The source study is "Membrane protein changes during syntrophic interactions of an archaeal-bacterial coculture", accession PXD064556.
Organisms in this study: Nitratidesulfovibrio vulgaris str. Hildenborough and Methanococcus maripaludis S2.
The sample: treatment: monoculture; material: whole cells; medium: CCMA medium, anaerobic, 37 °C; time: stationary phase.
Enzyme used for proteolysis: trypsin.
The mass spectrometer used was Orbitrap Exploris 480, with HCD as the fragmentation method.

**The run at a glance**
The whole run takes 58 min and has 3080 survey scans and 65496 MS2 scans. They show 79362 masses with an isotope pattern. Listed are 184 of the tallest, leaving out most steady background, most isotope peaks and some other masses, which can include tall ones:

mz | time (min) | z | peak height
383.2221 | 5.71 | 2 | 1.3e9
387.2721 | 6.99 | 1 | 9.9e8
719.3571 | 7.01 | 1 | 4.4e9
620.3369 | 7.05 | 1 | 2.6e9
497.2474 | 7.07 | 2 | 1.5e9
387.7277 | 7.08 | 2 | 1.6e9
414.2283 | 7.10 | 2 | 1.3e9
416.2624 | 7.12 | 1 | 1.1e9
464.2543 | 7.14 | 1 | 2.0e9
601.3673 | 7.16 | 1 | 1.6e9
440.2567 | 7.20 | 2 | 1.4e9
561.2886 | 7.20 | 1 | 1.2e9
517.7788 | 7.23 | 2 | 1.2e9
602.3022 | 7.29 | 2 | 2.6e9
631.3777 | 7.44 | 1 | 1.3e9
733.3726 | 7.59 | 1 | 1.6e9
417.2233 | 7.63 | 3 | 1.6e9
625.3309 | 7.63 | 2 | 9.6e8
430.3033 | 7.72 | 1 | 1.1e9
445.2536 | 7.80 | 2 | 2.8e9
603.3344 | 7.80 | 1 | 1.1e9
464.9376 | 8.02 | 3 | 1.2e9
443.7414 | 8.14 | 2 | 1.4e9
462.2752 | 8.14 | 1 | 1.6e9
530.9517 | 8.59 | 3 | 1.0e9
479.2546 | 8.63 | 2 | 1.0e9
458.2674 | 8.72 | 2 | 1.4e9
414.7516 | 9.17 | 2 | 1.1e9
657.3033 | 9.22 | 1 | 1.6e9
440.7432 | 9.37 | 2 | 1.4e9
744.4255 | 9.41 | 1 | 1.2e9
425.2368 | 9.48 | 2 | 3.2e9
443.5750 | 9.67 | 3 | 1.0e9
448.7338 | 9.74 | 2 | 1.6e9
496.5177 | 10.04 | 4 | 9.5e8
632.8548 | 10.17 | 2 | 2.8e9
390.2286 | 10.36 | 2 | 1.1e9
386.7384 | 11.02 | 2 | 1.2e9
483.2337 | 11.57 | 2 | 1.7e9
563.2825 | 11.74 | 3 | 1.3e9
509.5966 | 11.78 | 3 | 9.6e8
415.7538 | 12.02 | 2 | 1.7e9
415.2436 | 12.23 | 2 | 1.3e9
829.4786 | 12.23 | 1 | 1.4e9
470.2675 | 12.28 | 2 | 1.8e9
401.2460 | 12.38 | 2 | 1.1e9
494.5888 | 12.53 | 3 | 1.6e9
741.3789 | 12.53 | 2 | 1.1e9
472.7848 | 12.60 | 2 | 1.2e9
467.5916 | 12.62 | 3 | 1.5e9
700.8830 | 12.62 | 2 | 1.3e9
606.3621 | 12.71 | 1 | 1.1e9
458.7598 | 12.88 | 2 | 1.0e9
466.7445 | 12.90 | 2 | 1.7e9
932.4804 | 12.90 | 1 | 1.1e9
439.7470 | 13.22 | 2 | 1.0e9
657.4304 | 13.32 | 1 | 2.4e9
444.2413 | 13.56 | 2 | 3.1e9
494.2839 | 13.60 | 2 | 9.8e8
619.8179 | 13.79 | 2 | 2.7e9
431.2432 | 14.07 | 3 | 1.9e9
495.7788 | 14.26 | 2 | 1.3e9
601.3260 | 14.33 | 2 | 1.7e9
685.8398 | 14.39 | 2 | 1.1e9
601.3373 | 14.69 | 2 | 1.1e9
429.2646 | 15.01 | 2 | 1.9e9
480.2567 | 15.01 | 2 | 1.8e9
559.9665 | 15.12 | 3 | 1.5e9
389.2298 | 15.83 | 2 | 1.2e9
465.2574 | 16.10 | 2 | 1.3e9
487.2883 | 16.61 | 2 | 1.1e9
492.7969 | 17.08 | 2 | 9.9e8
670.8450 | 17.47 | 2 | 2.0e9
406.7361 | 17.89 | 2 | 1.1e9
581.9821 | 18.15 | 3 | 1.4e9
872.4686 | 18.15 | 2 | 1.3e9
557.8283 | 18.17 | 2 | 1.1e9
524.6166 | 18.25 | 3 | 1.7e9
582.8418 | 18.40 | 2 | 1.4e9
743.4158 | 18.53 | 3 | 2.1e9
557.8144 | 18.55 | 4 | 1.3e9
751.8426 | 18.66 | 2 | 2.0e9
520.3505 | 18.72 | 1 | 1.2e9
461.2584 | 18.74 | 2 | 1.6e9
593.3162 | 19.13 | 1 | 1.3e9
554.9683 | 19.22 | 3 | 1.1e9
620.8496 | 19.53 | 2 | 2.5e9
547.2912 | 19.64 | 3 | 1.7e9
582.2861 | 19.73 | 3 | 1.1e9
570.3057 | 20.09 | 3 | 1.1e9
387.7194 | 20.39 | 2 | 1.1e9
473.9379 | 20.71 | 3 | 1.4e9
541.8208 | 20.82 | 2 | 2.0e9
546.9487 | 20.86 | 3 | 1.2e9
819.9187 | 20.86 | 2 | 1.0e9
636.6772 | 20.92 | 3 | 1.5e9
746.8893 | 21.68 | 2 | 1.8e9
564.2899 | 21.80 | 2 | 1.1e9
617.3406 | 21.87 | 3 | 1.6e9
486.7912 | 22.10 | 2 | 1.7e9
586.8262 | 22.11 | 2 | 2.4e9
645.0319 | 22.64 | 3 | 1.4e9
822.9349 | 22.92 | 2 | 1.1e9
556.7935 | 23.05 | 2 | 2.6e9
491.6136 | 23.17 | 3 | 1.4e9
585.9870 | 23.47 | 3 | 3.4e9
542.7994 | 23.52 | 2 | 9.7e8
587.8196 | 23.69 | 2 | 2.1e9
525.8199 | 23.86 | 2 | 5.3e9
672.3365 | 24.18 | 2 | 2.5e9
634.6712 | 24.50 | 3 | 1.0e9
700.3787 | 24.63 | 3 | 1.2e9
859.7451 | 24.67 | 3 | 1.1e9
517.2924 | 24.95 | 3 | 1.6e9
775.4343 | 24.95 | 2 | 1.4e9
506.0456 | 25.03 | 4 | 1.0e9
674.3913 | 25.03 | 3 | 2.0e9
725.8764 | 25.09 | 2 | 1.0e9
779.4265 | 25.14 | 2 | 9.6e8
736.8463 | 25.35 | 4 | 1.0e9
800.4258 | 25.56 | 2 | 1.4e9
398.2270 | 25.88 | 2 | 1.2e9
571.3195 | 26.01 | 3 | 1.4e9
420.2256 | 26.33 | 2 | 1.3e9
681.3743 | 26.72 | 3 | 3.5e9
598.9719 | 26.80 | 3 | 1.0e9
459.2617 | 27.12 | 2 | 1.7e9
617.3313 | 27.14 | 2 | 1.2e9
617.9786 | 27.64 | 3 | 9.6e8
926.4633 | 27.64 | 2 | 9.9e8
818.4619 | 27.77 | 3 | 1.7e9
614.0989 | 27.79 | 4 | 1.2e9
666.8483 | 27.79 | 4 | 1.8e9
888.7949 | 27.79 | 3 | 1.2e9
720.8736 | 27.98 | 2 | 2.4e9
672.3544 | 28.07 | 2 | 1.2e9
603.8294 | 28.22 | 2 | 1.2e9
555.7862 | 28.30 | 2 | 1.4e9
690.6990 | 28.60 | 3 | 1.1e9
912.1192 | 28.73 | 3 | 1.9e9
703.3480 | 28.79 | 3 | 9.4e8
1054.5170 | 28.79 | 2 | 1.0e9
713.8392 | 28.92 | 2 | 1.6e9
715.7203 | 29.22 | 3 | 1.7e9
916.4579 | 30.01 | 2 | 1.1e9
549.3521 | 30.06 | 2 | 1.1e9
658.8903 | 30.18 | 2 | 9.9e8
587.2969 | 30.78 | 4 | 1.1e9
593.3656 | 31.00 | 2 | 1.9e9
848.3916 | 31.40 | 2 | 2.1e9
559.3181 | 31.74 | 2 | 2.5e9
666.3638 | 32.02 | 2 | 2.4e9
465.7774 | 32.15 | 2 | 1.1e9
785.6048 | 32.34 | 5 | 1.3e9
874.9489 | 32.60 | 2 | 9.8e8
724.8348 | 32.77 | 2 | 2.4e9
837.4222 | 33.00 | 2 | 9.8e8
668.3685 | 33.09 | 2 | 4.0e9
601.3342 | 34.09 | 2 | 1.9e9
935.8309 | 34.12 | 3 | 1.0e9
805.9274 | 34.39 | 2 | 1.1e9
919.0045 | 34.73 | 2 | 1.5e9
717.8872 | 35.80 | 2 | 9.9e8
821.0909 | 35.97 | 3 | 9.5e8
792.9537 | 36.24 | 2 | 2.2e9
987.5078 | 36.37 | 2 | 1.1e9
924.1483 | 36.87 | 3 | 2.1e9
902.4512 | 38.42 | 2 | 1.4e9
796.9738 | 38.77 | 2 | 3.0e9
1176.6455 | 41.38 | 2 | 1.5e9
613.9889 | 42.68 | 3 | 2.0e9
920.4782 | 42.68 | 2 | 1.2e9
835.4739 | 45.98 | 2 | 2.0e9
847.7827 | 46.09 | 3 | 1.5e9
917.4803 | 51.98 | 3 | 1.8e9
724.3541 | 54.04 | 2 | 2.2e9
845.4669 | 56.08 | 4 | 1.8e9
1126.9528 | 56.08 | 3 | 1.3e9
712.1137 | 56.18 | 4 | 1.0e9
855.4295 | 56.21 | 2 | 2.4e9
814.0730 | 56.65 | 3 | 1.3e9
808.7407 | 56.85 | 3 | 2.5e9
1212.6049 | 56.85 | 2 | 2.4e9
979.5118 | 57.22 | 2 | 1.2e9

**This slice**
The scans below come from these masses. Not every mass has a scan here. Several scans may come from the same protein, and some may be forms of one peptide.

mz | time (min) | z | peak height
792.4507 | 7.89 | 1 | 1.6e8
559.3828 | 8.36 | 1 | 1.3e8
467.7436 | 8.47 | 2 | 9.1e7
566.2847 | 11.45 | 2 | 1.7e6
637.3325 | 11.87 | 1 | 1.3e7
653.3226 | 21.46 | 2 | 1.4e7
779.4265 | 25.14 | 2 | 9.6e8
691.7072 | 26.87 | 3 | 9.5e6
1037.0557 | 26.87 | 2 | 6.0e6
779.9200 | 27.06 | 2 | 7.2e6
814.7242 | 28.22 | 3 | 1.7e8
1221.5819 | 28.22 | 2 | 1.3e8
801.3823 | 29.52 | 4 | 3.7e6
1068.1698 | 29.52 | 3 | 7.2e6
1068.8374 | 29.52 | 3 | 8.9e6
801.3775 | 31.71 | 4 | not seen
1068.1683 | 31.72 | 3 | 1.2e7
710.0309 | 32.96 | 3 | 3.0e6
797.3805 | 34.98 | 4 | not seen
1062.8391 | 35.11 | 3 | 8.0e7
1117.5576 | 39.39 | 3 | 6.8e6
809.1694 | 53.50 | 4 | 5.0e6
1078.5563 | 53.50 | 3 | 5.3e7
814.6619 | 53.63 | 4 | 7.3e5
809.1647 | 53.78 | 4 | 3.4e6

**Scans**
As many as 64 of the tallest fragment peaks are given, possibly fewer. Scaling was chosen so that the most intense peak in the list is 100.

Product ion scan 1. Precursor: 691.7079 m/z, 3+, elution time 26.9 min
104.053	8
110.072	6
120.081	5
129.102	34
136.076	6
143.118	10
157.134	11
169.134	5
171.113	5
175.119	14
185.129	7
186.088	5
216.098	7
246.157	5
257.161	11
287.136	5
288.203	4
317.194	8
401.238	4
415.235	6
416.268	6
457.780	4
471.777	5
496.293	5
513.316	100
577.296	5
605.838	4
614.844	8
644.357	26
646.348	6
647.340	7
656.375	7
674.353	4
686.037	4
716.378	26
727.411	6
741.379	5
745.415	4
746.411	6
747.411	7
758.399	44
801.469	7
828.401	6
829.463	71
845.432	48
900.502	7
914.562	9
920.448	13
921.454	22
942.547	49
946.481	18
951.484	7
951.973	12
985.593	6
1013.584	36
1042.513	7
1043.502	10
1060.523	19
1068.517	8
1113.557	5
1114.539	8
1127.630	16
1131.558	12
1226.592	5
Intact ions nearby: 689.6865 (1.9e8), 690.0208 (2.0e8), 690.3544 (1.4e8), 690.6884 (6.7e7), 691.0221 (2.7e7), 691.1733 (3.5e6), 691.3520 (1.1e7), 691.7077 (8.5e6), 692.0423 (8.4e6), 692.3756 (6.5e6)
Possible sequences:
- LMDRTVLIANTSNMPVAAR (99%)
Explained peaks: 175.119 y1, 246.157 y2, 317.194 y3, 513.316 y5, 257.161 y5^2, 644.357 y6, 758.399 y7, 845.432 y8, 946.481 y9, 1060.523 y10, 1131.558 y11, 716.378 b6, 829.463 b7, 415.235 b7^2, 942.547 b8, 471.777 b8^2, 1013.584 b9, 1127.630 b10, 614.844 b11^2, 496.293 y5-NH3, 741.379 y7-NH3, 828.401 y8-NH3, 1042.513 y10-H2O, 1043.502 y10-NH3, 1113.557 y11-H2O, 1114.539 y11-NH3, 605.838 b11-H2O^2, 801.469 a7, 985.593 a9, 143.118 int VA-CO, 157.134 int IA-CO, 171.113 int VA, 185.129 int IA, 186.088 int AN, 216.098 int NT, 287.136 int ANT, 104.053 imm(M)

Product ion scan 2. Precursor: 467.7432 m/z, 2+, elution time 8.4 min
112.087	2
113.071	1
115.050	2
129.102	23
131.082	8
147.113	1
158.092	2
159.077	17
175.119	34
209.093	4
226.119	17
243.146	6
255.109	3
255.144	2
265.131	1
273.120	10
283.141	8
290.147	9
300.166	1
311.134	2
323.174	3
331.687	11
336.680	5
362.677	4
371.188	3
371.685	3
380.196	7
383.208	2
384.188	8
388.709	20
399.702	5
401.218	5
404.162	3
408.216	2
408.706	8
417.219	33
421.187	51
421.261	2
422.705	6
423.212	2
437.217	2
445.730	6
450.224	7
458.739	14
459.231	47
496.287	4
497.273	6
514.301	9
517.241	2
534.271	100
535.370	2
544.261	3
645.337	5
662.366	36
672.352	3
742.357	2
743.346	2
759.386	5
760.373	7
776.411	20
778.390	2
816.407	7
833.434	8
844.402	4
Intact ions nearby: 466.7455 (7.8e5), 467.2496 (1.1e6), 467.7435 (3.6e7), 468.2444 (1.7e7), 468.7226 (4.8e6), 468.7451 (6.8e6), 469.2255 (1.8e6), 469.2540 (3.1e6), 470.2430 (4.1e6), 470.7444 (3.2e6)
Possible sequences:
- TGNKLMDR (99%)
Explained peaks: 175.119 y1, 290.147 y2, 421.187 y3, 534.271 y4, 662.366 y5, 331.687 y5^2, 776.411 y6, 388.709 y6^2, 833.434 y7, 417.219 y7^2, 159.077 b2, 273.120 b3, 401.218 b4, 514.301 b5, 645.337 b6, 323.174 b6^2, 760.373 b7, 158.092 y1-NH3, 404.162 y3-NH3, 517.241 y4-NH3, 759.386 y6-NH3, 380.196 y6-NH3^2, 816.407 y7-NH3, 408.216 y7-H2O^2, 408.706 y7-NH3^2, 255.109 b3-H2O, 383.208 b4-H2O, 384.188 b4-NH3, 496.287 b5-H2O, 497.273 b5-NH3, 742.357 b7-H2O, 743.346 b7-NH3, 371.685 b7-H2O^2, 131.082 a2, 458.739 prec-H2O^2, 459.231 prec-NH3^2, 243.146 int NK, 300.166 int GNK, 112.087 imm(R-NH3)

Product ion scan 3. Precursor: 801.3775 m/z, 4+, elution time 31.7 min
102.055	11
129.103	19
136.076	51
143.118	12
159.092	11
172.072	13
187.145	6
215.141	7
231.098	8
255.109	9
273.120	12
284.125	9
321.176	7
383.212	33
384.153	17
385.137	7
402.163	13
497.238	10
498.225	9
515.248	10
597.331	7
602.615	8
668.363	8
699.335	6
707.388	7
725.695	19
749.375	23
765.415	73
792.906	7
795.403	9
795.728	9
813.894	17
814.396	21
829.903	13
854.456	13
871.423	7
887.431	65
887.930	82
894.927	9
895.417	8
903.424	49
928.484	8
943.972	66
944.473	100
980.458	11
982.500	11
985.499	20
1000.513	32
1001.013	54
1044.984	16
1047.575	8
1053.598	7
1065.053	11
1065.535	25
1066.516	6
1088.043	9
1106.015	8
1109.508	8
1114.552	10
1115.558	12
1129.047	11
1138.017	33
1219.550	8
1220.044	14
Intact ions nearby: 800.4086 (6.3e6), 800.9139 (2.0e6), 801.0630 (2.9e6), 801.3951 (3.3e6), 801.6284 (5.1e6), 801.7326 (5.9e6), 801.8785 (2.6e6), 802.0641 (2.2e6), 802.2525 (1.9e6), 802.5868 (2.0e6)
Possible sequences:
- WAEAMREISGRLEEM[+15.9949]PGEEGYPAYLSSK (90%)
Explained peaks: 321.176 y3, 597.331 y5, 668.363 y6, 765.415 y7, 383.212 y7^2, 928.484 y8, 985.499 y9, 1114.552 y10, 699.335 y13^2, 829.903 b14^2, 903.424 b15^2, 602.615 b15^3, 980.458 b17^2, 1044.984 b18^2, 1109.508 b19^2, 1138.017 b20^2, 1219.550 b21^2, 129.103 y1-H2O, 284.125 int PGE, 102.055 imm(E), 136.076 imm(Y), 159.092 imm(W), 1115.558 y10 iso1, 1220.044 b21^2 iso1
Probable co-eluting peptide: GNTEIIFEGEEEAKFEFGKAR (3+, m/z 801.06): 172.072 b2, 273.120 b3, 402.163 b4, 515.248 b5, 707.388 y6, 854.456 y7

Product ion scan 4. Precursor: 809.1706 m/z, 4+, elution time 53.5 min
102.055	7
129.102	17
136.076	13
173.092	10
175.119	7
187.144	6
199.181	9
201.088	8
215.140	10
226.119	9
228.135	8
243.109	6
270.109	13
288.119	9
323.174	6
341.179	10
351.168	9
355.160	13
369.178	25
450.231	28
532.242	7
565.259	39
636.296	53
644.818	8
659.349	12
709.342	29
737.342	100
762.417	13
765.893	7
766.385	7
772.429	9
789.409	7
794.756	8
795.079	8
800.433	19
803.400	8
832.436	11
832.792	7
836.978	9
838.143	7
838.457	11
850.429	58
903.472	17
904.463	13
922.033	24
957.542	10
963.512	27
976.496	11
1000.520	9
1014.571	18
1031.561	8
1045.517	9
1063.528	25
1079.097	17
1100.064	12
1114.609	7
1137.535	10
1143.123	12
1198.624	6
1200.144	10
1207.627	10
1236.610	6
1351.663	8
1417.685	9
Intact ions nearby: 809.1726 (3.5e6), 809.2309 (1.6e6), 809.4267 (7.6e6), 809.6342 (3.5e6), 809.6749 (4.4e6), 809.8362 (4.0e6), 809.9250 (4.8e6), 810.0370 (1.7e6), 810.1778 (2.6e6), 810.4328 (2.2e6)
Possible sequences:
- EASVYTGITIAEYFRDQGLGVLLTADSTSR (90%)
Explained peaks: 175.119 y1, 450.231 y4, 565.259 y5, 636.296 y6, 737.342 y7, 369.178 y7^2, 850.429 y8, 963.512 y9, 1100.064 y20^2, 201.088 b2, 288.119 b3, 270.109 b3-H2O, 532.242 b5-H2O, 803.400 b8-H2O, 102.055 a1, 173.092 a2, 187.144 int IT-CO, 215.140 int IT, 136.076 imm(Y)
Probable co-eluting peptide: LGGIYTHAYSPQEILNGAENAGLSIKEALKMLNEAGLR (5+, m/z 809.23): 228.135 b3, 659.349 y6, 772.429 y7, 903.472 y8, 976.496 b9, 1063.528 b10, 1417.685 b13

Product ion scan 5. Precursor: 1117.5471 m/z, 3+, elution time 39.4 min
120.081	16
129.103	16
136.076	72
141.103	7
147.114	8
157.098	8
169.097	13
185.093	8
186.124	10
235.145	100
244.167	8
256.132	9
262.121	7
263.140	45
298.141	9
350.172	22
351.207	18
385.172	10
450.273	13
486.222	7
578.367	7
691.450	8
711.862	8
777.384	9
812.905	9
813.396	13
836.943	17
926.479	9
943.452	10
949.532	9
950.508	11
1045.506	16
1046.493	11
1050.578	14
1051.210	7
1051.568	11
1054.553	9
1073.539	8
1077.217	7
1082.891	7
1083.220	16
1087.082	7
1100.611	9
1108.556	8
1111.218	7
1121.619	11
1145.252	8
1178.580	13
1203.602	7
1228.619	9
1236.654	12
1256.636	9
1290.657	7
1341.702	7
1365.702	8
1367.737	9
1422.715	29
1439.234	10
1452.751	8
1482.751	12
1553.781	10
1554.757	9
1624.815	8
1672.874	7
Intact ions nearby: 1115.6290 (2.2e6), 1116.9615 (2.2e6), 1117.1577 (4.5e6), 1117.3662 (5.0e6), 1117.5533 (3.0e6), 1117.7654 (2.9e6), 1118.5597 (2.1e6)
Possible sequences:
- EISGRLEEMPGEEGYPAYLSSKLAQFYER isolated at M+1 (90%)
Explained peaks: 813.396 y6, 926.479 y7, 1054.553 y8, 1228.619 y10, 1341.702 y11, 1672.874 y14, 836.943 y14^2, 1045.506 b9, 263.140 b5-H2O^2, 1111.218 prec-H2O^3, 120.081 imm(F), 136.076 imm(Y)

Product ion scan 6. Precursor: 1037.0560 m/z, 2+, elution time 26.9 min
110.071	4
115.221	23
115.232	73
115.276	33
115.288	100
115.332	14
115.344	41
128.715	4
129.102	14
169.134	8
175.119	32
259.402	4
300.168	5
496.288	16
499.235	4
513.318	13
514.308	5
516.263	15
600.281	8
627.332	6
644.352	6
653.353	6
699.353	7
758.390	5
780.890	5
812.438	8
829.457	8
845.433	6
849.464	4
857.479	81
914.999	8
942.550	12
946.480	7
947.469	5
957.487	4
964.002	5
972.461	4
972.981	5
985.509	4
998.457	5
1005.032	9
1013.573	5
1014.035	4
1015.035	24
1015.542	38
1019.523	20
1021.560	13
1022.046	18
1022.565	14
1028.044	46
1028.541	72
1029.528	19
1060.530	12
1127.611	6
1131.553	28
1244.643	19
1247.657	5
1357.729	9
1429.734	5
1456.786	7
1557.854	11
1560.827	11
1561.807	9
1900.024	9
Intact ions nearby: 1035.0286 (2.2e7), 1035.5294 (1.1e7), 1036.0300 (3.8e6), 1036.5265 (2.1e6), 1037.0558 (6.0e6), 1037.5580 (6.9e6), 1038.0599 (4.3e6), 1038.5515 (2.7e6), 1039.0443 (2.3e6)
The same neutral mass as scan 1, at another charge and at about the same time. Shared peaks include scan 1's y1, y5, y6, y7, y8, y9, y10 and y11.
Possible sequences:
- LMDRTVLIANTSNMPVAAR (99%)
Explained peaks: 175.119 y1, 513.318 y5, 644.352 y6, 758.390 y7, 845.433 y8, 946.480 y9, 1060.530 y10, 1131.553 y11, 1244.643 y12, 1357.729 y13, 1456.786 y14, 1557.854 y15, 857.479 y16^2, 914.999 y17^2, 516.263 b4, 829.457 b7, 942.550 b8, 1013.573 b9, 1127.611 b10, 1429.734 b13, 780.890 b14^2, 300.168 y3-NH3, 496.288 y5-NH3, 627.332 y6-NH3, 499.235 b4-NH3, 600.281 b5-NH3, 699.353 b6-NH3, 812.438 b7-NH3, 1028.044 prec-H2O^2, 1028.541 prec-NH3^2

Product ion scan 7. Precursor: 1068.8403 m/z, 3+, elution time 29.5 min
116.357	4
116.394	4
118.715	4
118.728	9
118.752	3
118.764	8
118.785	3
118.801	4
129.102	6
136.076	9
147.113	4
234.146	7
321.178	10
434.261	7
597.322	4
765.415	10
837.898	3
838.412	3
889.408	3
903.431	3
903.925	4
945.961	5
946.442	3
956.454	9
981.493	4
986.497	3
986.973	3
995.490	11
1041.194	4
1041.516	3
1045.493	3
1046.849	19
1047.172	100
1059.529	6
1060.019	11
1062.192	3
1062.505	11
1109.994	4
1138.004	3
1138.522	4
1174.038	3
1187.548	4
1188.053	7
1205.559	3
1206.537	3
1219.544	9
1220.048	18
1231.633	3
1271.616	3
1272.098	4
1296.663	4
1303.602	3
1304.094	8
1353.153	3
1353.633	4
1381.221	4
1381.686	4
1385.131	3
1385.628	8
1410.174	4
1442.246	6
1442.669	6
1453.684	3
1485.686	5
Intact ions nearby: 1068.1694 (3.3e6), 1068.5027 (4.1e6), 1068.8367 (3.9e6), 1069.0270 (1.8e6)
Possible sequences:
- WAEAM[+15.9949]REISGRLEEMPGEEGYPAYLSSK isolated at M+2 (50%)
- W[+15.9949]AEAMREISGRLEEMPGEEGYPAYLSSK isolated at M+2 (30%)
- WAEAMREISGRLEEM[+15.9949]PGEEGYPAYLSSK isolated at M+2 (10%)
Explained peaks (best match): 147.113 y1, 234.146 y2, 321.178 y3, 434.261 y4, 597.322 y5, 765.415 y7, 1303.602 b11, 837.898 b14^2, 903.431 b15^2, 1138.004 b20^2, 1219.544 b21^2, 1385.131 b24^2, 129.102 y1-H2O, 1062.505 prec-NH3^3, 136.076 imm(Y), 903.925 b15^2 iso1, 1220.048 b21^2 iso1, 1385.628 b24^2 iso1

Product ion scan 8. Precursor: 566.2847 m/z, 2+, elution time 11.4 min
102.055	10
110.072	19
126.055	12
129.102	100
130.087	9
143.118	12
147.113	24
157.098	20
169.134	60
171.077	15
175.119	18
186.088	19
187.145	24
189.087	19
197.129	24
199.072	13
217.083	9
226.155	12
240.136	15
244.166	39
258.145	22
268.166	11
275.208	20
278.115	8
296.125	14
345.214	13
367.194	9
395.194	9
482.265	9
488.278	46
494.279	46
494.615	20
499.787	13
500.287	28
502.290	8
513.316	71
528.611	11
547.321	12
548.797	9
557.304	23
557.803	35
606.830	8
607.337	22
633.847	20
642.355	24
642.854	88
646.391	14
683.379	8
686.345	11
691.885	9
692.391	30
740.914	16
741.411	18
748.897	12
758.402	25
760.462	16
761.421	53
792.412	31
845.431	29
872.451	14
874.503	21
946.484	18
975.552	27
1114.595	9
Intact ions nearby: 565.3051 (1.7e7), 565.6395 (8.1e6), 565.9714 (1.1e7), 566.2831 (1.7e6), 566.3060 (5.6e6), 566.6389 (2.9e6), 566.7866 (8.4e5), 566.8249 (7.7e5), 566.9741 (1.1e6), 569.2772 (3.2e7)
Relative to scan 6, this peptide measures about 941.54 Da lighter. Shared peaks include scan 6's y1, y5, y7, y8 and y9.
Possible sequences:
- ANTSNMPVAAR (85%)
Explained peaks: 175.119 y1, 513.316 y5, 758.402 y7, 845.431 y8, 946.484 y9, 186.088 b2

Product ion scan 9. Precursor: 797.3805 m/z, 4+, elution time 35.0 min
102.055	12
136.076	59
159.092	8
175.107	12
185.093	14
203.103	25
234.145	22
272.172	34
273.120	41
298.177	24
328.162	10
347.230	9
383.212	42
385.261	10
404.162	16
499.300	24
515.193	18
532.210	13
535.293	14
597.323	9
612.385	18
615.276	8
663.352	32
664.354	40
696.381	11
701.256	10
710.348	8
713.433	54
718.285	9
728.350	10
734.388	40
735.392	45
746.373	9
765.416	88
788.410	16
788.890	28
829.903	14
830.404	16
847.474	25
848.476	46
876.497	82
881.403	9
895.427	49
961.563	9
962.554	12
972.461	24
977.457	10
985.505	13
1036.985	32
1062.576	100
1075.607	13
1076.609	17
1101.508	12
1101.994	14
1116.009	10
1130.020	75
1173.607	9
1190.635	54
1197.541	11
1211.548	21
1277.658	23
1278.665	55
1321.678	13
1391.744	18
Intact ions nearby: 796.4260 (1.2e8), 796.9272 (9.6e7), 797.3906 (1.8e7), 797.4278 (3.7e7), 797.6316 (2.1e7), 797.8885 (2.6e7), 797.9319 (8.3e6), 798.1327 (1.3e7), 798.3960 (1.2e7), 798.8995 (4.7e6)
Against scan 3, the neutral mass is about 15.99 Da lighter. Shared peaks include that scan's b14^2, y5, y7, y7^2 and y9. Moved by the same mass, divided by the ion's charge: scan 3's b15^2 to 895.427, b17^2 to 972.461, b18^2 to 1036.985, b19^2 to 1101.508, b20^2 to 1130.020.
Possible sequences:
- WAEAMREISGRLEEMPGEEGYPAYLSSK (90%)
Explained peaks: 234.145 y2, 597.323 y5, 765.416 y7, 383.212 y7^2, 985.505 y9, 829.903 b14^2, 895.427 b15^2, 972.461 b17^2, 1036.985 b18^2, 1101.508 b19^2, 1130.020 b20^2, 1211.548 b21^2, 102.055 imm(E), 136.076 imm(Y), 159.092 imm(W), 830.404 b14^2 iso1
Probable co-eluting peptide: TGNMQWYTINLPR (2+, m/z 797.39): 272.172 y2, 273.120 b3, 404.162 b4, 499.300 y4, 612.385 y5, 713.433 y6, 876.497 y7, 1062.576 y8, 1190.635 y9, 1321.678 y10

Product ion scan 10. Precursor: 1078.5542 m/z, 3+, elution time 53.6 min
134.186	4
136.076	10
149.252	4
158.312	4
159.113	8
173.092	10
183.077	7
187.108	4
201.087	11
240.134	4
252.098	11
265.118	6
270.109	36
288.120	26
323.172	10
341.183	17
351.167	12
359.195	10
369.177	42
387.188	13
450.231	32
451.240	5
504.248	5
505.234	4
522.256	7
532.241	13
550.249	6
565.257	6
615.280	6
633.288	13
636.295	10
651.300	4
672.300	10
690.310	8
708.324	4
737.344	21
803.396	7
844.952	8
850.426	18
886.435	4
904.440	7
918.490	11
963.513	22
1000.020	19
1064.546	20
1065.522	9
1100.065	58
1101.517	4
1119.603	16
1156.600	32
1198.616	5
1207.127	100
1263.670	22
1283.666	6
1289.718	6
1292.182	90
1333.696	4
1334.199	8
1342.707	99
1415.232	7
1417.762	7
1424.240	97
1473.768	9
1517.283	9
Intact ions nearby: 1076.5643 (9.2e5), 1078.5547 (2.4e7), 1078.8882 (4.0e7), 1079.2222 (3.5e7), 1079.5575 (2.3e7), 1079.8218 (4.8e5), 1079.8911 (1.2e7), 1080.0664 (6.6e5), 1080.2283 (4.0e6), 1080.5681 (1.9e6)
Same neutral mass as scan 4, in a different charge state and at about the same time. Shared peaks include scan 4's y4, y5, y6, y7, y7^2, y8, y9 and y20^2.
Possible sequences:
- EASVYTGITIAEYFRDQGLGVLLTADSTSR (99%)
Explained peaks: 450.231 y4, 565.257 y5, 636.295 y6, 737.344 y7, 369.177 y7^2, 850.426 y8, 963.513 y9, 1119.603 y11, 1289.718 y13, 1417.762 y14, 844.952 y16^2, 918.490 y17^2, 1000.020 y18^2, 1064.546 y19^2, 1100.065 y20^2, 1156.600 y21^2, 1207.127 y22^2, 1263.670 y23^2, 1292.182 y24^2, 1342.707 y25^2, 1424.240 y26^2, 1473.768 y27^2, 1517.283 y28^2, 201.087 b2, 288.120 b3, 387.188 b4, 550.249 b5, 651.300 b6, 708.324 b7, 1198.616 y22-NH3^2, 1283.666 y24-NH3^2, 1333.696 y25-H2O^2, 1334.199 y25-NH3^2, 1415.232 y26-H2O^2, 183.077 b2-H2O, 270.109 b3-H2O, 532.241 b5-H2O, 633.288 b6-H2O, 690.310 b7-H2O, 803.396 b8-H2O, 904.440 b9-H2O, 173.092 a2, 359.195 a4, 522.256 a5, 159.113 int SV-CO, 187.108 int SV, 265.118 int YT, 136.076 imm(Y)

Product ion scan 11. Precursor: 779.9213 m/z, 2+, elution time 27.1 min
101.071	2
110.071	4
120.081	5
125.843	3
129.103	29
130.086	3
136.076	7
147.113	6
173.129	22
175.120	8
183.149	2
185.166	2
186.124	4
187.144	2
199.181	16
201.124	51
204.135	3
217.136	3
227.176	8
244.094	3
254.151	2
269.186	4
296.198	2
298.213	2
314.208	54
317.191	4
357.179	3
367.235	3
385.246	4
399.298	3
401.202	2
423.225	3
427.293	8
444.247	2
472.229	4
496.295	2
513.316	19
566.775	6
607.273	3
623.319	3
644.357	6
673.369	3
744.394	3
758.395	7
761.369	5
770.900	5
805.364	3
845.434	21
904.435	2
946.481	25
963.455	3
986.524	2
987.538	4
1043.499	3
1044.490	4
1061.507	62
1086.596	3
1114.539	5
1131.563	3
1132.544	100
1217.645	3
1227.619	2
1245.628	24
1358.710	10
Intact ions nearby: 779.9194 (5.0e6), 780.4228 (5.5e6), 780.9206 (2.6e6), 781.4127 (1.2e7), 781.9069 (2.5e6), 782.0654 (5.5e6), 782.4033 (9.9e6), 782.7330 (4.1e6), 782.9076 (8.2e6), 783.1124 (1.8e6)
Relative to scan 8, the neutral mass is about 427.27 Da heavier. Recurring here: scan 8's y1, y5, y7, y8 and y9.
Possible sequences:
- TVLIAN[+0.9840]TSNMPVAAR (99%)
Explained peaks: 175.120 y1, 317.191 y3, 513.316 y5, 644.357 y6, 758.395 y7, 845.434 y8, 946.481 y9, 1061.507 y10, 1132.544 y11, 566.775 y11^2, 1245.628 y12, 623.319 y12^2, 1358.710 y13, 201.124 b2, 314.208 b3, 427.293 b4, 1043.499 y10-H2O, 1044.490 y10-NH3, 1114.539 y11-H2O, 1227.619 y12-H2O, 296.198 b3-H2O, 173.129 a2, 399.298 a4, 199.181 int LI-CO, 227.176 int LI, 298.213 int LIA, 401.202 int IAN[+0.9840]T

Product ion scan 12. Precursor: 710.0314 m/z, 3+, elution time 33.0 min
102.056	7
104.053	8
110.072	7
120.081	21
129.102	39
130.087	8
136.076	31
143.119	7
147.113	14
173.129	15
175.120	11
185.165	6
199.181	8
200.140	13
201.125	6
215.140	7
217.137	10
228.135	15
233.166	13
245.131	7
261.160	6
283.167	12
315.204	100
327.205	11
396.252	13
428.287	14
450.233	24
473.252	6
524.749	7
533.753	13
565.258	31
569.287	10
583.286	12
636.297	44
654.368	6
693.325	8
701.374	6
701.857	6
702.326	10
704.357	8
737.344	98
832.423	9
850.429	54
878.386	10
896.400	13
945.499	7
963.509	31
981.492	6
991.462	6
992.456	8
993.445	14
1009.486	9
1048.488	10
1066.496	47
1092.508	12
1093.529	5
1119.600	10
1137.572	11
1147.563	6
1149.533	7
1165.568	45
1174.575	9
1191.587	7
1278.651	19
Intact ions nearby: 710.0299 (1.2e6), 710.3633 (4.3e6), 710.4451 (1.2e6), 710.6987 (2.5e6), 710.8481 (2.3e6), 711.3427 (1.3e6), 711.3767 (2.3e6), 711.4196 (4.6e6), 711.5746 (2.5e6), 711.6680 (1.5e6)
Compared with scan 10, the neutral mass is about 1105.57 Da lighter. Shared peaks include scan 10's y4, y5, y6, y7, y8, y9 and y11.
Possible sequences:
- EYFRDQGLGVLLTADSTSR (99%)
Explained peaks: 175.120 y1, 450.233 y4, 565.258 y5, 636.297 y6, 737.344 y7, 850.429 y8, 963.509 y9, 1119.600 y11, 896.400 b7, 1009.486 b8, 1066.496 b9, 533.753 b9^2, 1165.568 b10, 583.286 b10^2, 1278.651 b11, 832.423 y8-H2O, 945.499 y9-H2O, 473.252 y9-H2O^2, 878.386 b7-H2O, 991.462 b8-H2O, 992.456 b8-NH3, 1048.488 b9-H2O, 524.749 b9-H2O^2, 1147.563 b10-H2O, 102.056 a1, 1137.572 a10, 704.357 prec-NH3^3, 215.140 int LT, 228.135 int GLG, 327.205 int GLGV, 120.081 imm(F), 136.076 imm(Y)

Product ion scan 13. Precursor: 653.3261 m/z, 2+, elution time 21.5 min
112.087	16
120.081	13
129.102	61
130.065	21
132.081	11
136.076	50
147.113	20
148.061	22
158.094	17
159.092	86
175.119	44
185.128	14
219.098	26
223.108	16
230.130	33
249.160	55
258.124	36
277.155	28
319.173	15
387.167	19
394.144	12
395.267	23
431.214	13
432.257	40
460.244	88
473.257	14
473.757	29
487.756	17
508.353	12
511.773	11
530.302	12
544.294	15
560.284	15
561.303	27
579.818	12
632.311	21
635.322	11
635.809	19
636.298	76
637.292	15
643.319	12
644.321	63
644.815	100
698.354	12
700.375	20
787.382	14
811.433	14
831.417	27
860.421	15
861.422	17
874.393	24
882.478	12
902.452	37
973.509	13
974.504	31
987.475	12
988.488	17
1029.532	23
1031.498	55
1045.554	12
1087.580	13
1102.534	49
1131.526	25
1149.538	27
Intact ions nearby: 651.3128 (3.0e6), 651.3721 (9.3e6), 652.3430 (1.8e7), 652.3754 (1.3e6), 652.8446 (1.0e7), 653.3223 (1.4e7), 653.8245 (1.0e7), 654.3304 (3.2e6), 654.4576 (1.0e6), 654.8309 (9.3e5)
Possible sequences:
- WAEAMREISGR (99%)
Explained peaks: 175.119 y1, 319.173 y3, 432.257 y4, 561.303 y5, 460.244 y8^2, 560.284 y10^2, 258.124 b2, 387.167 b3, 874.393 b7, 987.475 b8, 1131.526 b10, 158.094 y1-NH3, 700.375 y6-NH3, 831.417 y7-NH3, 902.452 y8-NH3, 1031.498 y9-NH3, 1102.534 y10-NH3, 230.130 a2, 644.321 prec-H2O^2, 644.815 prec-NH3^2, 112.087 imm(R-NH3), 159.092 imm(W)

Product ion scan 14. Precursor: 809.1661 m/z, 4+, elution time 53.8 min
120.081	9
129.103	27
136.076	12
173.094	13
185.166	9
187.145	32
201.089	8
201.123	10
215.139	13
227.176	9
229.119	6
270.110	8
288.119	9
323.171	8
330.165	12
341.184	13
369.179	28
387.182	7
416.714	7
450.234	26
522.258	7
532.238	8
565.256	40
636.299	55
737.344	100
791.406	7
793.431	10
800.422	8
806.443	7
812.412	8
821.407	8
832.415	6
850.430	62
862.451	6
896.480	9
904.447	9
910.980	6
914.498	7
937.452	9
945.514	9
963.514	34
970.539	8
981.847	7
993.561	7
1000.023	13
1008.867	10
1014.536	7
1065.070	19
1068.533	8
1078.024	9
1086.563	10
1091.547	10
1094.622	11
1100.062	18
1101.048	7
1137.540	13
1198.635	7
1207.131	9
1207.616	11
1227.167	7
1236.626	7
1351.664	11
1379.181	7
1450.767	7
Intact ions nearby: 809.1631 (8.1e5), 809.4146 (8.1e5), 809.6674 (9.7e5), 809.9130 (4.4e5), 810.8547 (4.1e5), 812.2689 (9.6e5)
The same neutral mass as scan 10, in a different charge state and at about the same time. Recurring here: scan 10's y6, y7, y7^2, y8, y9, y18^2, y20^2 and y22^2.
Possible sequences:
- EASVYTGITIAEYFRDQGLGVLLTADSTSR (90%)
Explained peaks: 450.234 y4, 565.256 y5, 636.299 y6, 737.344 y7, 369.179 y7^2, 850.430 y8, 963.514 y9, 1000.023 y18^2, 1100.062 y20^2, 1207.131 y22^2, 201.089 b2, 288.119 b3, 821.407 b8, 832.415 y8-H2O, 416.714 y8-H2O^2, 945.514 y9-H2O, 1091.547 y20-NH3^2, 270.110 b3-H2O, 532.238 b5-H2O, 904.447 b9-H2O, 1078.024 b20-NH3^2, 173.094 a2, 187.145 int IT-CO, 215.139 int IT, 227.176 int LL, 120.081 imm(F), 136.076 imm(Y)

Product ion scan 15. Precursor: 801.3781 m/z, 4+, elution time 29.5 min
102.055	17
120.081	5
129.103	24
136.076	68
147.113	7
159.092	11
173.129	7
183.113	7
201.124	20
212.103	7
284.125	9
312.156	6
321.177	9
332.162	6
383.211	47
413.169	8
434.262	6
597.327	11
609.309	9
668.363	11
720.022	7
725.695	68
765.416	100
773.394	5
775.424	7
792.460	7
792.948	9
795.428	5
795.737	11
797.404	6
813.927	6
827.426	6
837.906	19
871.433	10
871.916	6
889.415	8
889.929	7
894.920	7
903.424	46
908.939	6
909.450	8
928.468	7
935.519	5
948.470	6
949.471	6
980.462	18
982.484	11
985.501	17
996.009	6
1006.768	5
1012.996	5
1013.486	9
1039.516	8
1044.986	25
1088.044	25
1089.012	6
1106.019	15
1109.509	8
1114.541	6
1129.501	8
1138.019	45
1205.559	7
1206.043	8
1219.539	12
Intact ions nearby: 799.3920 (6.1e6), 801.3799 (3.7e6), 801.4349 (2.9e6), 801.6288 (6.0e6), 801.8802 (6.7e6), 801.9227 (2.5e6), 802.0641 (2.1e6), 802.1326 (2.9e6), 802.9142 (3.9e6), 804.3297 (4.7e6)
The same precursor as scan 3, but 2 min earlier. A modification may sit on another residue here, which would move the fragments between the two sites. The peaks in common include that scan's y3, y5, y6, y7, y7^2, y8, y9 and y10.
Possible sequences:
- WAEAM[+15.9949]REISGRLEEMPGEEGYPAYLSSK (90%)
Explained peaks: 147.113 y1, 321.177 y3, 434.262 y4, 597.327 y5, 668.363 y6, 765.416 y7, 383.211 y7^2, 928.468 y8, 985.501 y9, 1114.541 y10, 837.906 b14^2, 903.424 b15^2, 980.462 b17^2, 1044.986 b18^2, 1109.509 b19^2, 1138.019 b20^2, 1219.539 b21^2, 129.103 y1-H2O, 1129.501 b10-H2O, 894.920 b15-NH3^2, 173.129 int IS-CO, 183.113 int IS-H2O, 201.124 int IS, 284.125 int PGE, 332.162 int YPA, 413.169 int PGEE, 102.055 imm(E), 136.076 imm(Y), 159.092 imm(W)

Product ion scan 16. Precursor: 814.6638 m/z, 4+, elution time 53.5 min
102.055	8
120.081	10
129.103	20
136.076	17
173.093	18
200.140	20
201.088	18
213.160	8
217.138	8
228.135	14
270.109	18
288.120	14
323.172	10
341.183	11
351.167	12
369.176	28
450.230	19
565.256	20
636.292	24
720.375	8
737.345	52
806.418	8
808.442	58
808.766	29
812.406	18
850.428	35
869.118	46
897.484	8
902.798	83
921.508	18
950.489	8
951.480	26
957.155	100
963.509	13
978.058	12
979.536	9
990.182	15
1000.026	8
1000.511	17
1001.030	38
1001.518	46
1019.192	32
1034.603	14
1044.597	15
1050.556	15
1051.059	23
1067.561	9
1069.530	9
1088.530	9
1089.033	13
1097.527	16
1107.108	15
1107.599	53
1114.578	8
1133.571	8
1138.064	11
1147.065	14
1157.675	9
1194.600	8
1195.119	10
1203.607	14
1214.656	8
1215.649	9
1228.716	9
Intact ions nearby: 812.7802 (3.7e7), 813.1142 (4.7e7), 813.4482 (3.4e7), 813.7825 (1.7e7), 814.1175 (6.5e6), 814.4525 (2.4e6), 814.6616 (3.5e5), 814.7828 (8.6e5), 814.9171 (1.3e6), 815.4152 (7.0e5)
Possible sequences:
- EASVYTGITIAEYFRDQGLGVLLTADSTSR + a sodium ion in place of a proton (+21.982 Da) (site open) (40%)
Explained peaks: 450.230 y4, 565.256 y5, 636.292 y6, 737.345 y7, 369.176 y7^2, 850.428 y8, 963.509 y9, 1000.026 y18^2, 812.406 y22^3, 869.118 y24^3, 902.798 y25^3, 957.155 y26^3, 990.182 y27^3, 1019.192 y28^3, 201.088 b2, 288.120 b3, 1097.527 b20^2, 1147.065 b21^2, 1203.607 b22^2, 1215.649 y12-NH3, 270.109 b3-H2O, 1088.530 b20-H2O^2, 1089.033 b20-NH3^2, 1138.064 b21-H2O^2, 1194.600 b22-H2O^2, 102.055 a1, 173.093 a2, 213.160 int VL, 228.135 int GLG, 120.081 imm(F), 136.076 imm(Y)

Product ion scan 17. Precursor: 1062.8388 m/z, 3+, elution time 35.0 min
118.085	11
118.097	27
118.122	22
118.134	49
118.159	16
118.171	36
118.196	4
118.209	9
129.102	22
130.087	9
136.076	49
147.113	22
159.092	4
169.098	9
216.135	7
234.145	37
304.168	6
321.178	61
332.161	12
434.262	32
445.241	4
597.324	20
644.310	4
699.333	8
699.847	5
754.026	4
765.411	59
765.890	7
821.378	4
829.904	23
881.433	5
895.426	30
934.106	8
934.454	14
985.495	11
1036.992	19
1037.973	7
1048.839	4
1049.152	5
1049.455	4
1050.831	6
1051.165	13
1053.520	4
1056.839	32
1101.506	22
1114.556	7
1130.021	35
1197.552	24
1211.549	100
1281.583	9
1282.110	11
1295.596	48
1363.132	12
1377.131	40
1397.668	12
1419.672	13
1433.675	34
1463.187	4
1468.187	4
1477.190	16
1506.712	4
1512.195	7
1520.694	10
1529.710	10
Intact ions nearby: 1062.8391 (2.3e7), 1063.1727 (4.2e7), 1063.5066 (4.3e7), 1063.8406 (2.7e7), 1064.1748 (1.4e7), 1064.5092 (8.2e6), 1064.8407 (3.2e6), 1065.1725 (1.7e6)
The same neutral mass as scan 9, at another charge and at about the same time. The peaks in common include scan 9's b18^2, b19^2, b20^2, b21^2, y2, y5, y7 and y9.
Possible sequences:
- WAEAMREISGRLEEMPGEEGYPAYLSSK (90%)
Explained peaks: 147.113 y1, 234.145 y2, 321.178 y3, 434.262 y4, 597.324 y5, 765.411 y7, 985.495 y9, 1114.556 y10, 1397.668 y13, 699.333 y13^2, 644.310 b11^2, 829.904 b14^2, 895.426 b15^2, 1036.992 b18^2, 1101.506 b19^2, 1130.021 b20^2, 1211.549 b21^2, 1295.596 b23^2, 1377.131 b24^2, 1433.675 b25^2, 1477.190 b26^2, 1520.694 b27^2, 129.102 y1-H2O, 130.087 y1-NH3, 216.135 y2-H2O, 821.378 b14-NH3^2, 1468.187 b26-H2O^2, 1512.195 b27-NH3^2, 1056.839 prec-H2O^3, 169.098 int PA, 332.161 int YPA, 136.076 imm(Y), 159.092 imm(W)

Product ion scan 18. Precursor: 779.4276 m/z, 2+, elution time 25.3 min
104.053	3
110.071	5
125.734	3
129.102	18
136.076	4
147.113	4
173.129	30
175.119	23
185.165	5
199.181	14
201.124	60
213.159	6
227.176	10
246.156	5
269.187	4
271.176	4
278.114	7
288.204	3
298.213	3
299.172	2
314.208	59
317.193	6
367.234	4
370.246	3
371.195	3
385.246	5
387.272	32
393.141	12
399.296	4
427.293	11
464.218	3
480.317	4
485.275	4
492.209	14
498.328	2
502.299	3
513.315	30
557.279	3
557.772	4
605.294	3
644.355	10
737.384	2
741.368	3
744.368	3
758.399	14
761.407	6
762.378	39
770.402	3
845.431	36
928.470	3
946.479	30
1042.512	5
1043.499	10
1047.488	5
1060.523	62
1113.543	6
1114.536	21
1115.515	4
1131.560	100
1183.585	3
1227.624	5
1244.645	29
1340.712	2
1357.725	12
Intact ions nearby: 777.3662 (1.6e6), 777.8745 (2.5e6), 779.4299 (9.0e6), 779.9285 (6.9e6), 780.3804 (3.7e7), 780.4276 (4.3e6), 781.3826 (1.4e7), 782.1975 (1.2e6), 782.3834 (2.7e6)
Compared with scan 11, the neutral mass is about 0.99 Da lighter. The peaks in common include that scan's b4, y1, y3, y5, y6, y7, y8 and y9. Moved by the same mass: scan 11's y10 to 1060.523, y11 to 1131.560, y12 to 1244.645, y13 to 1357.725.
Possible sequences:
- TVLIANTSNMPVAAR (99%)
Explained peaks: 175.119 y1, 246.156 y2, 317.193 y3, 513.315 y5, 644.355 y6, 758.399 y7, 845.431 y8, 946.479 y9, 1060.523 y10, 1131.560 y11, 1244.645 y12, 1357.725 y13, 201.124 b2, 314.208 b3, 427.293 b4, 498.328 b5, 741.368 y7-NH3, 928.470 y9-H2O, 1042.512 y10-H2O, 1043.499 y10-NH3, 1113.543 y11-H2O, 1114.536 y11-NH3, 557.279 y11-H2O^2, 557.772 y11-NH3^2, 1227.624 y12-NH3, 1340.712 y13-NH3, 480.317 b5-H2O, 173.129 a2, 399.296 a4, 185.165 int VL-CO, 199.181 int LI-CO, 213.159 int VL, 227.176 int LI, 298.213 int LIA, 299.172 int IAN, 104.053 imm(M)

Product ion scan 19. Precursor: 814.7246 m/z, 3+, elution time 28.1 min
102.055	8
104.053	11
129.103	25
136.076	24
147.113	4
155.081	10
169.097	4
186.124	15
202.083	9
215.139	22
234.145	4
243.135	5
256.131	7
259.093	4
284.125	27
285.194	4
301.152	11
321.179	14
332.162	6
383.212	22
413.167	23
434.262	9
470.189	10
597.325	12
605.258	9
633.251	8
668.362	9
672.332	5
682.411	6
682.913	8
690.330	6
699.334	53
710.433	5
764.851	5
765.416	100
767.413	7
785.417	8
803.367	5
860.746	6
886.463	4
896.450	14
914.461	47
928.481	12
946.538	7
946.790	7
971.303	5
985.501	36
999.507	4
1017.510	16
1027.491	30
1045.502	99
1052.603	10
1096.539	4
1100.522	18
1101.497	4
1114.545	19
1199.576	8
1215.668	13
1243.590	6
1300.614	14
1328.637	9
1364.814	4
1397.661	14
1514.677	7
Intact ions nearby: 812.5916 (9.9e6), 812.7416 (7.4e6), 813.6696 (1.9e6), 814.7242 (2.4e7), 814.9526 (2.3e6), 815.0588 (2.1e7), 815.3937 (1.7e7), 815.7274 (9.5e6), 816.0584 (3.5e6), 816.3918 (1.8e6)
Compared with scan 9, this peptide measures about 744.34 Da lighter. Recurring here: scan 9's y2, y5, y7, y7^2 and y9.
Possible sequences:
- EISGRLEEMPGEEGYPAYLSSK (99%)
Explained peaks: 147.113 y1, 234.145 y2, 321.179 y3, 434.262 y4, 597.325 y5, 668.362 y6, 765.416 y7, 383.212 y7^2, 928.481 y8, 985.501 y9, 1114.545 y10, 1243.590 y11, 1300.614 y12, 1397.661 y13, 699.334 y13^2, 764.851 y14^2, 1100.522 y20^2, 243.135 b2, 785.417 b7, 914.461 b8, 1045.502 b9, 1199.576 b11, 1514.677 b14, 129.103 y1-H2O, 1096.539 y10-H2O, 690.330 y13-H2O^2, 767.413 b7-H2O, 896.450 b8-H2O, 1027.491 b9-H2O, 102.055 a1, 215.139 a2, 886.463 a8, 1017.510 a9, 155.081 int PG, 169.097 int PA, 259.093 int EE, 284.125 int PGE, 332.162 int YPA, 413.167 int PGEE, 470.189 int PGEEG, 633.251 int PGEEGY, 104.053 imm(M), 136.076 imm(Y)

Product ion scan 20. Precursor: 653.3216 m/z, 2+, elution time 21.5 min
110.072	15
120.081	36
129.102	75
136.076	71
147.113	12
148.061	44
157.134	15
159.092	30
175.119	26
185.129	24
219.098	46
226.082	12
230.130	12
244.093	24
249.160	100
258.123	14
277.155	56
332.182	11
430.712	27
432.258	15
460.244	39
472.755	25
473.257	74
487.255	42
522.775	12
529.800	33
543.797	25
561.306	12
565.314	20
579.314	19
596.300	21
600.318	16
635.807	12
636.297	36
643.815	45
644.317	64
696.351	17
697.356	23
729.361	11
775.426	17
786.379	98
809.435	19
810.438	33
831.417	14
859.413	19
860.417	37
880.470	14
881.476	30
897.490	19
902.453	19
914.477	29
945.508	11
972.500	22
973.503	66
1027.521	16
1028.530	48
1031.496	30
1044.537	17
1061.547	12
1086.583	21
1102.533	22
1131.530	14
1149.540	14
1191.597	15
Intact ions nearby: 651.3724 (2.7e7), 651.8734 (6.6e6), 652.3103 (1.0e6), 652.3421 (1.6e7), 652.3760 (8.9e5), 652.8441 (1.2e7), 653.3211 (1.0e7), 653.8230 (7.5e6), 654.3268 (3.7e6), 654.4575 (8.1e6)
The same precursor as scan 13 and at about the same time. Recurring here: scan 13's b2, b10, y1, y4, y5 and y8^2.
Possible sequences:
- WAEAMREISGR (99%)
Explained peaks: 175.119 y1, 432.258 y4, 561.306 y5, 460.244 y8^2, 258.123 b2, 1131.530 b10, 831.417 y7-NH3, 902.453 y8-NH3, 1031.496 y9-NH3, 1102.533 y10-NH3, 230.130 a2, 644.317 prec-H2O^2, 159.092 imm(W)
Probable co-eluting peptide: LYMKEHGILAE (2+, m/z 652.34): 148.061 y1, 219.098 y2, 277.155 b2, 332.182 y3, 859.413 b7, 972.500 b8, 1027.521 y9

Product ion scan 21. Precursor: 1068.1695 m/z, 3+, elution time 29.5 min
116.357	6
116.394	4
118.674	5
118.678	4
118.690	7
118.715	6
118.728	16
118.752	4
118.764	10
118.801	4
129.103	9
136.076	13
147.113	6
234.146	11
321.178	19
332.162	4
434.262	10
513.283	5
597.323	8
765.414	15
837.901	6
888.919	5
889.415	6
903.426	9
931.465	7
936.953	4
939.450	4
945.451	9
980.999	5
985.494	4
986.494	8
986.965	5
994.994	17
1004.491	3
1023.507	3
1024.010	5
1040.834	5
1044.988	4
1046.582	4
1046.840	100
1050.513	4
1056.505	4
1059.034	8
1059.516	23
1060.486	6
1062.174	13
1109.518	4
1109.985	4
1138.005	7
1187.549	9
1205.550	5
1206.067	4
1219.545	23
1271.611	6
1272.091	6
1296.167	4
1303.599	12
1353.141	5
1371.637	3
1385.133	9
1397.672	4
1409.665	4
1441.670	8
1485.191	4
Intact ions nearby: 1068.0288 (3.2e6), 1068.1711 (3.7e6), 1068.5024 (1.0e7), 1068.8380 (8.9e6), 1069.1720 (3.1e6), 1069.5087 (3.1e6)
The same neutral mass as scan 15, at another charge and at about the same time. The peaks in common include that scan's b20^2, b21^2, y1, y3, y4, y5, y7 and y9.
Possible sequences:
- WAEAM[+15.9949]REISGRLEEMPGEEGYPAYLSSK (80%)
- WAEAMREISGRLEEM[+15.9949]PGEEGYPAYLSSK (5%)
Explained peaks (best match): 147.113 y1, 234.146 y2, 321.178 y3, 434.262 y4, 597.323 y5, 765.414 y7, 985.494 y9, 1397.672 y13, 939.450 y25^3, 1303.599 b11, 837.901 b14^2, 903.426 b15^2, 1044.988 b18^2, 1109.518 b19^2, 1138.005 b20^2, 1219.545 b21^2, 1385.133 b24^2, 1441.670 b25^2, 1485.191 b26^2, 129.103 y1-H2O, 1046.840 prec-CH4SO^3, 1062.174 prec-H2O^3, 332.162 int YPA, 136.076 imm(Y)

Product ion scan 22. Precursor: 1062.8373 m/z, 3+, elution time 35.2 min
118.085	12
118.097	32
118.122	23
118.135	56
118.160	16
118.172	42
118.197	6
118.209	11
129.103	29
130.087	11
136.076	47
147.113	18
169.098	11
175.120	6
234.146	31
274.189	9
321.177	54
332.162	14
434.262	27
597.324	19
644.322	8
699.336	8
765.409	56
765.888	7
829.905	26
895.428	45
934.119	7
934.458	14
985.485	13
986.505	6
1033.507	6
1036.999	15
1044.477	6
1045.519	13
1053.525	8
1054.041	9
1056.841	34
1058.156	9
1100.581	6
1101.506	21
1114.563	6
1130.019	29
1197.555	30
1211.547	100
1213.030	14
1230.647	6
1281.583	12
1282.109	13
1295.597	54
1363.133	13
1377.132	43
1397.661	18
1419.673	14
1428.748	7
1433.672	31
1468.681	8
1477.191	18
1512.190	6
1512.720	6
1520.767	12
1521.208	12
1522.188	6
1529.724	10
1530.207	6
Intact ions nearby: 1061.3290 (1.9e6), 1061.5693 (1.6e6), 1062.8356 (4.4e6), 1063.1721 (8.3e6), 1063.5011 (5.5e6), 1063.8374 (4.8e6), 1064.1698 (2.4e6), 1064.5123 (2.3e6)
Same neutral mass as scan 9, in a different charge state and at about the same time. The peaks in common include scan 9's b18^2, b19^2, b20^2, b21^2, y2, y5, y7 and y9.
Possible sequences:
- WAEAMREISGRLEEMPGEEGYPAYLSSK (90%)
Explained peaks: 147.113 y1, 234.146 y2, 321.177 y3, 434.262 y4, 597.324 y5, 765.409 y7, 985.485 y9, 1114.563 y10, 1397.661 y13, 699.336 y13^2, 934.119 y25^3, 644.322 b11^2, 829.905 b14^2, 895.428 b15^2, 1036.999 b18^2, 1101.506 b19^2, 1130.019 b20^2, 1211.547 b21^2, 1295.597 b23^2, 1377.132 b24^2, 1433.672 b25^2, 1477.191 b26^2, 129.103 y1-H2O, 130.087 y1-NH3, 1512.720 b13-NH3, 1468.681 b26-NH3^2, 1512.190 b27-NH3^2, 1056.841 prec-H2O^3, 169.098 int PA, 332.162 int YPA, 136.076 imm(Y), 934.458 y25^3 iso1

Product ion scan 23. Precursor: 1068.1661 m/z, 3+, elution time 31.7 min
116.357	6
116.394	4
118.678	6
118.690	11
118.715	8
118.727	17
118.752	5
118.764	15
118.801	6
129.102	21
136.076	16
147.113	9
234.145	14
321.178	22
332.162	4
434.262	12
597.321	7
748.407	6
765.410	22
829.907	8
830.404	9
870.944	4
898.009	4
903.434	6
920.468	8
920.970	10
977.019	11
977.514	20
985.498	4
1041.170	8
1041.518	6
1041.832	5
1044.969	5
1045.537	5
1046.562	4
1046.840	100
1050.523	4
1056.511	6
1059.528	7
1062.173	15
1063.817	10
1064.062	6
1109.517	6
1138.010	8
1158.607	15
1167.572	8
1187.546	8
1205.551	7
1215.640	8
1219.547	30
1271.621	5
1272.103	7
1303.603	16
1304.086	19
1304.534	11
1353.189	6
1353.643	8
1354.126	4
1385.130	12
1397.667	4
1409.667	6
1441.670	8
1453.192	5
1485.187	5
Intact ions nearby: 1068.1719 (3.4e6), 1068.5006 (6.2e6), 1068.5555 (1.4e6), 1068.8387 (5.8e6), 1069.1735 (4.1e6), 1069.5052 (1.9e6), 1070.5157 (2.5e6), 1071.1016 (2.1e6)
Same neutral mass as scan 3, at another charge and at about the same time. Shared peaks include that scan's b18^2, b19^2, b20^2, b21^2, y3, y5, y7 and y9.
Possible sequences:
- WAEAMREISGRLEEM[+15.9949]PGEEGYPAYLSSK (85%)
Explained peaks: 147.113 y1, 234.145 y2, 321.178 y3, 434.262 y4, 597.321 y5, 765.410 y7, 985.498 y9, 1397.667 y13, 829.907 b14^2, 903.434 b15^2, 1044.969 b18^2, 1109.517 b19^2, 1138.010 b20^2, 1219.547 b21^2, 1303.603 b23^2, 1385.130 b24^2, 1441.670 b25^2, 1485.187 b26^2, 129.102 y1-H2O, 1056.511 b9-H2O, 1046.840 prec-CH4SO^3, 1062.173 prec-H2O^3, 332.162 int YPA, 136.076 imm(Y), 830.404 b14^2 iso1

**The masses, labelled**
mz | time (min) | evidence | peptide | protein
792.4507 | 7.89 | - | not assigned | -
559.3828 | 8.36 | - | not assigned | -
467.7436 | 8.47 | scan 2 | TGNKLMDR | atpA
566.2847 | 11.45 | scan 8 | ANTSNMPVAAR | atpA
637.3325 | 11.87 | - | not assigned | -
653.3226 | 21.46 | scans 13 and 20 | WAEAMREISGR | atpA
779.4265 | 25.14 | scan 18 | TVLIANTSNMPVAAR | atpA
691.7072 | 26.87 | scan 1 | LMDRTVLIANTSNMPVAAR | atpA
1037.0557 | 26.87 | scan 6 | LMDRTVLIANTSNMPVAAR | atpA
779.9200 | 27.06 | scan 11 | TVLIAN[+0.9840]TSNMPVAAR | atpA
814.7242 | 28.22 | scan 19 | EISGRLEEMPGEEGYPAYLSSK | atpA
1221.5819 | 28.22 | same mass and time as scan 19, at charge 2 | EISGRLEEMPGEEGYPAYLSSK | atpA
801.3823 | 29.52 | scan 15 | WAEAM[+15.9949]REISGRLEEMPGEEGYPAYLSSK | atpA
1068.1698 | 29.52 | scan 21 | WAEAM[+15.9949]REISGRLEEMPGEEGYPAYLSSK (site uncertain) | atpA
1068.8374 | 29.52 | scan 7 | WAEAM[+15.9949]REISGRLEEMPGEEGYPAYLSSK isolated at M+2 (site uncertain) | atpA
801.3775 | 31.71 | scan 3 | WAEAMREISGRLEEM[+15.9949]PGEEGYPAYLSSK | atpA
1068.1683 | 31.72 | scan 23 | WAEAMREISGRLEEM[+15.9949]PGEEGYPAYLSSK | atpA
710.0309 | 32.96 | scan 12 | EYFRDQGLGVLLTADSTSR | atpA
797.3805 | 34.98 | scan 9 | WAEAMREISGRLEEMPGEEGYPAYLSSK | atpA
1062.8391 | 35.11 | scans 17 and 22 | WAEAMREISGRLEEMPGEEGYPAYLSSK | atpA
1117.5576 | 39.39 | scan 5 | EISGRLEEMPGEEGYPAYLSSKLAQFYER isolated at M+1 | atpA
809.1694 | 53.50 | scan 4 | EASVYTGITIAEYFRDQGLGVLLTADSTSR | atpA
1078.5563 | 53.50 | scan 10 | EASVYTGITIAEYFRDQGLGVLLTADSTSR | atpA
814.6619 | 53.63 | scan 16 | EASVYTGITIAEYFRDQGLGVLLTADSTSR and a sodium ion in place of a proton (+21.982 Da), position not fixed by the fragments (only a guess) | atpA, if the peptide is right
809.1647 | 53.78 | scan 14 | EASVYTGITIAEYFRDQGLGVLLTADSTSR | atpA

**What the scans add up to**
- Scans 1, 2, 3, 4, 5, 6, 7, 8, 9, 10, 11, 12, 13, 14, 15, 17, 18, 19, 20, 21, 22 and 23: 10 peptides of A-type ATP synthase subunit A (atpA, Q6LYE7). These scans cover residues 281-368 of its 586 residues. Scan 16 may belong here too.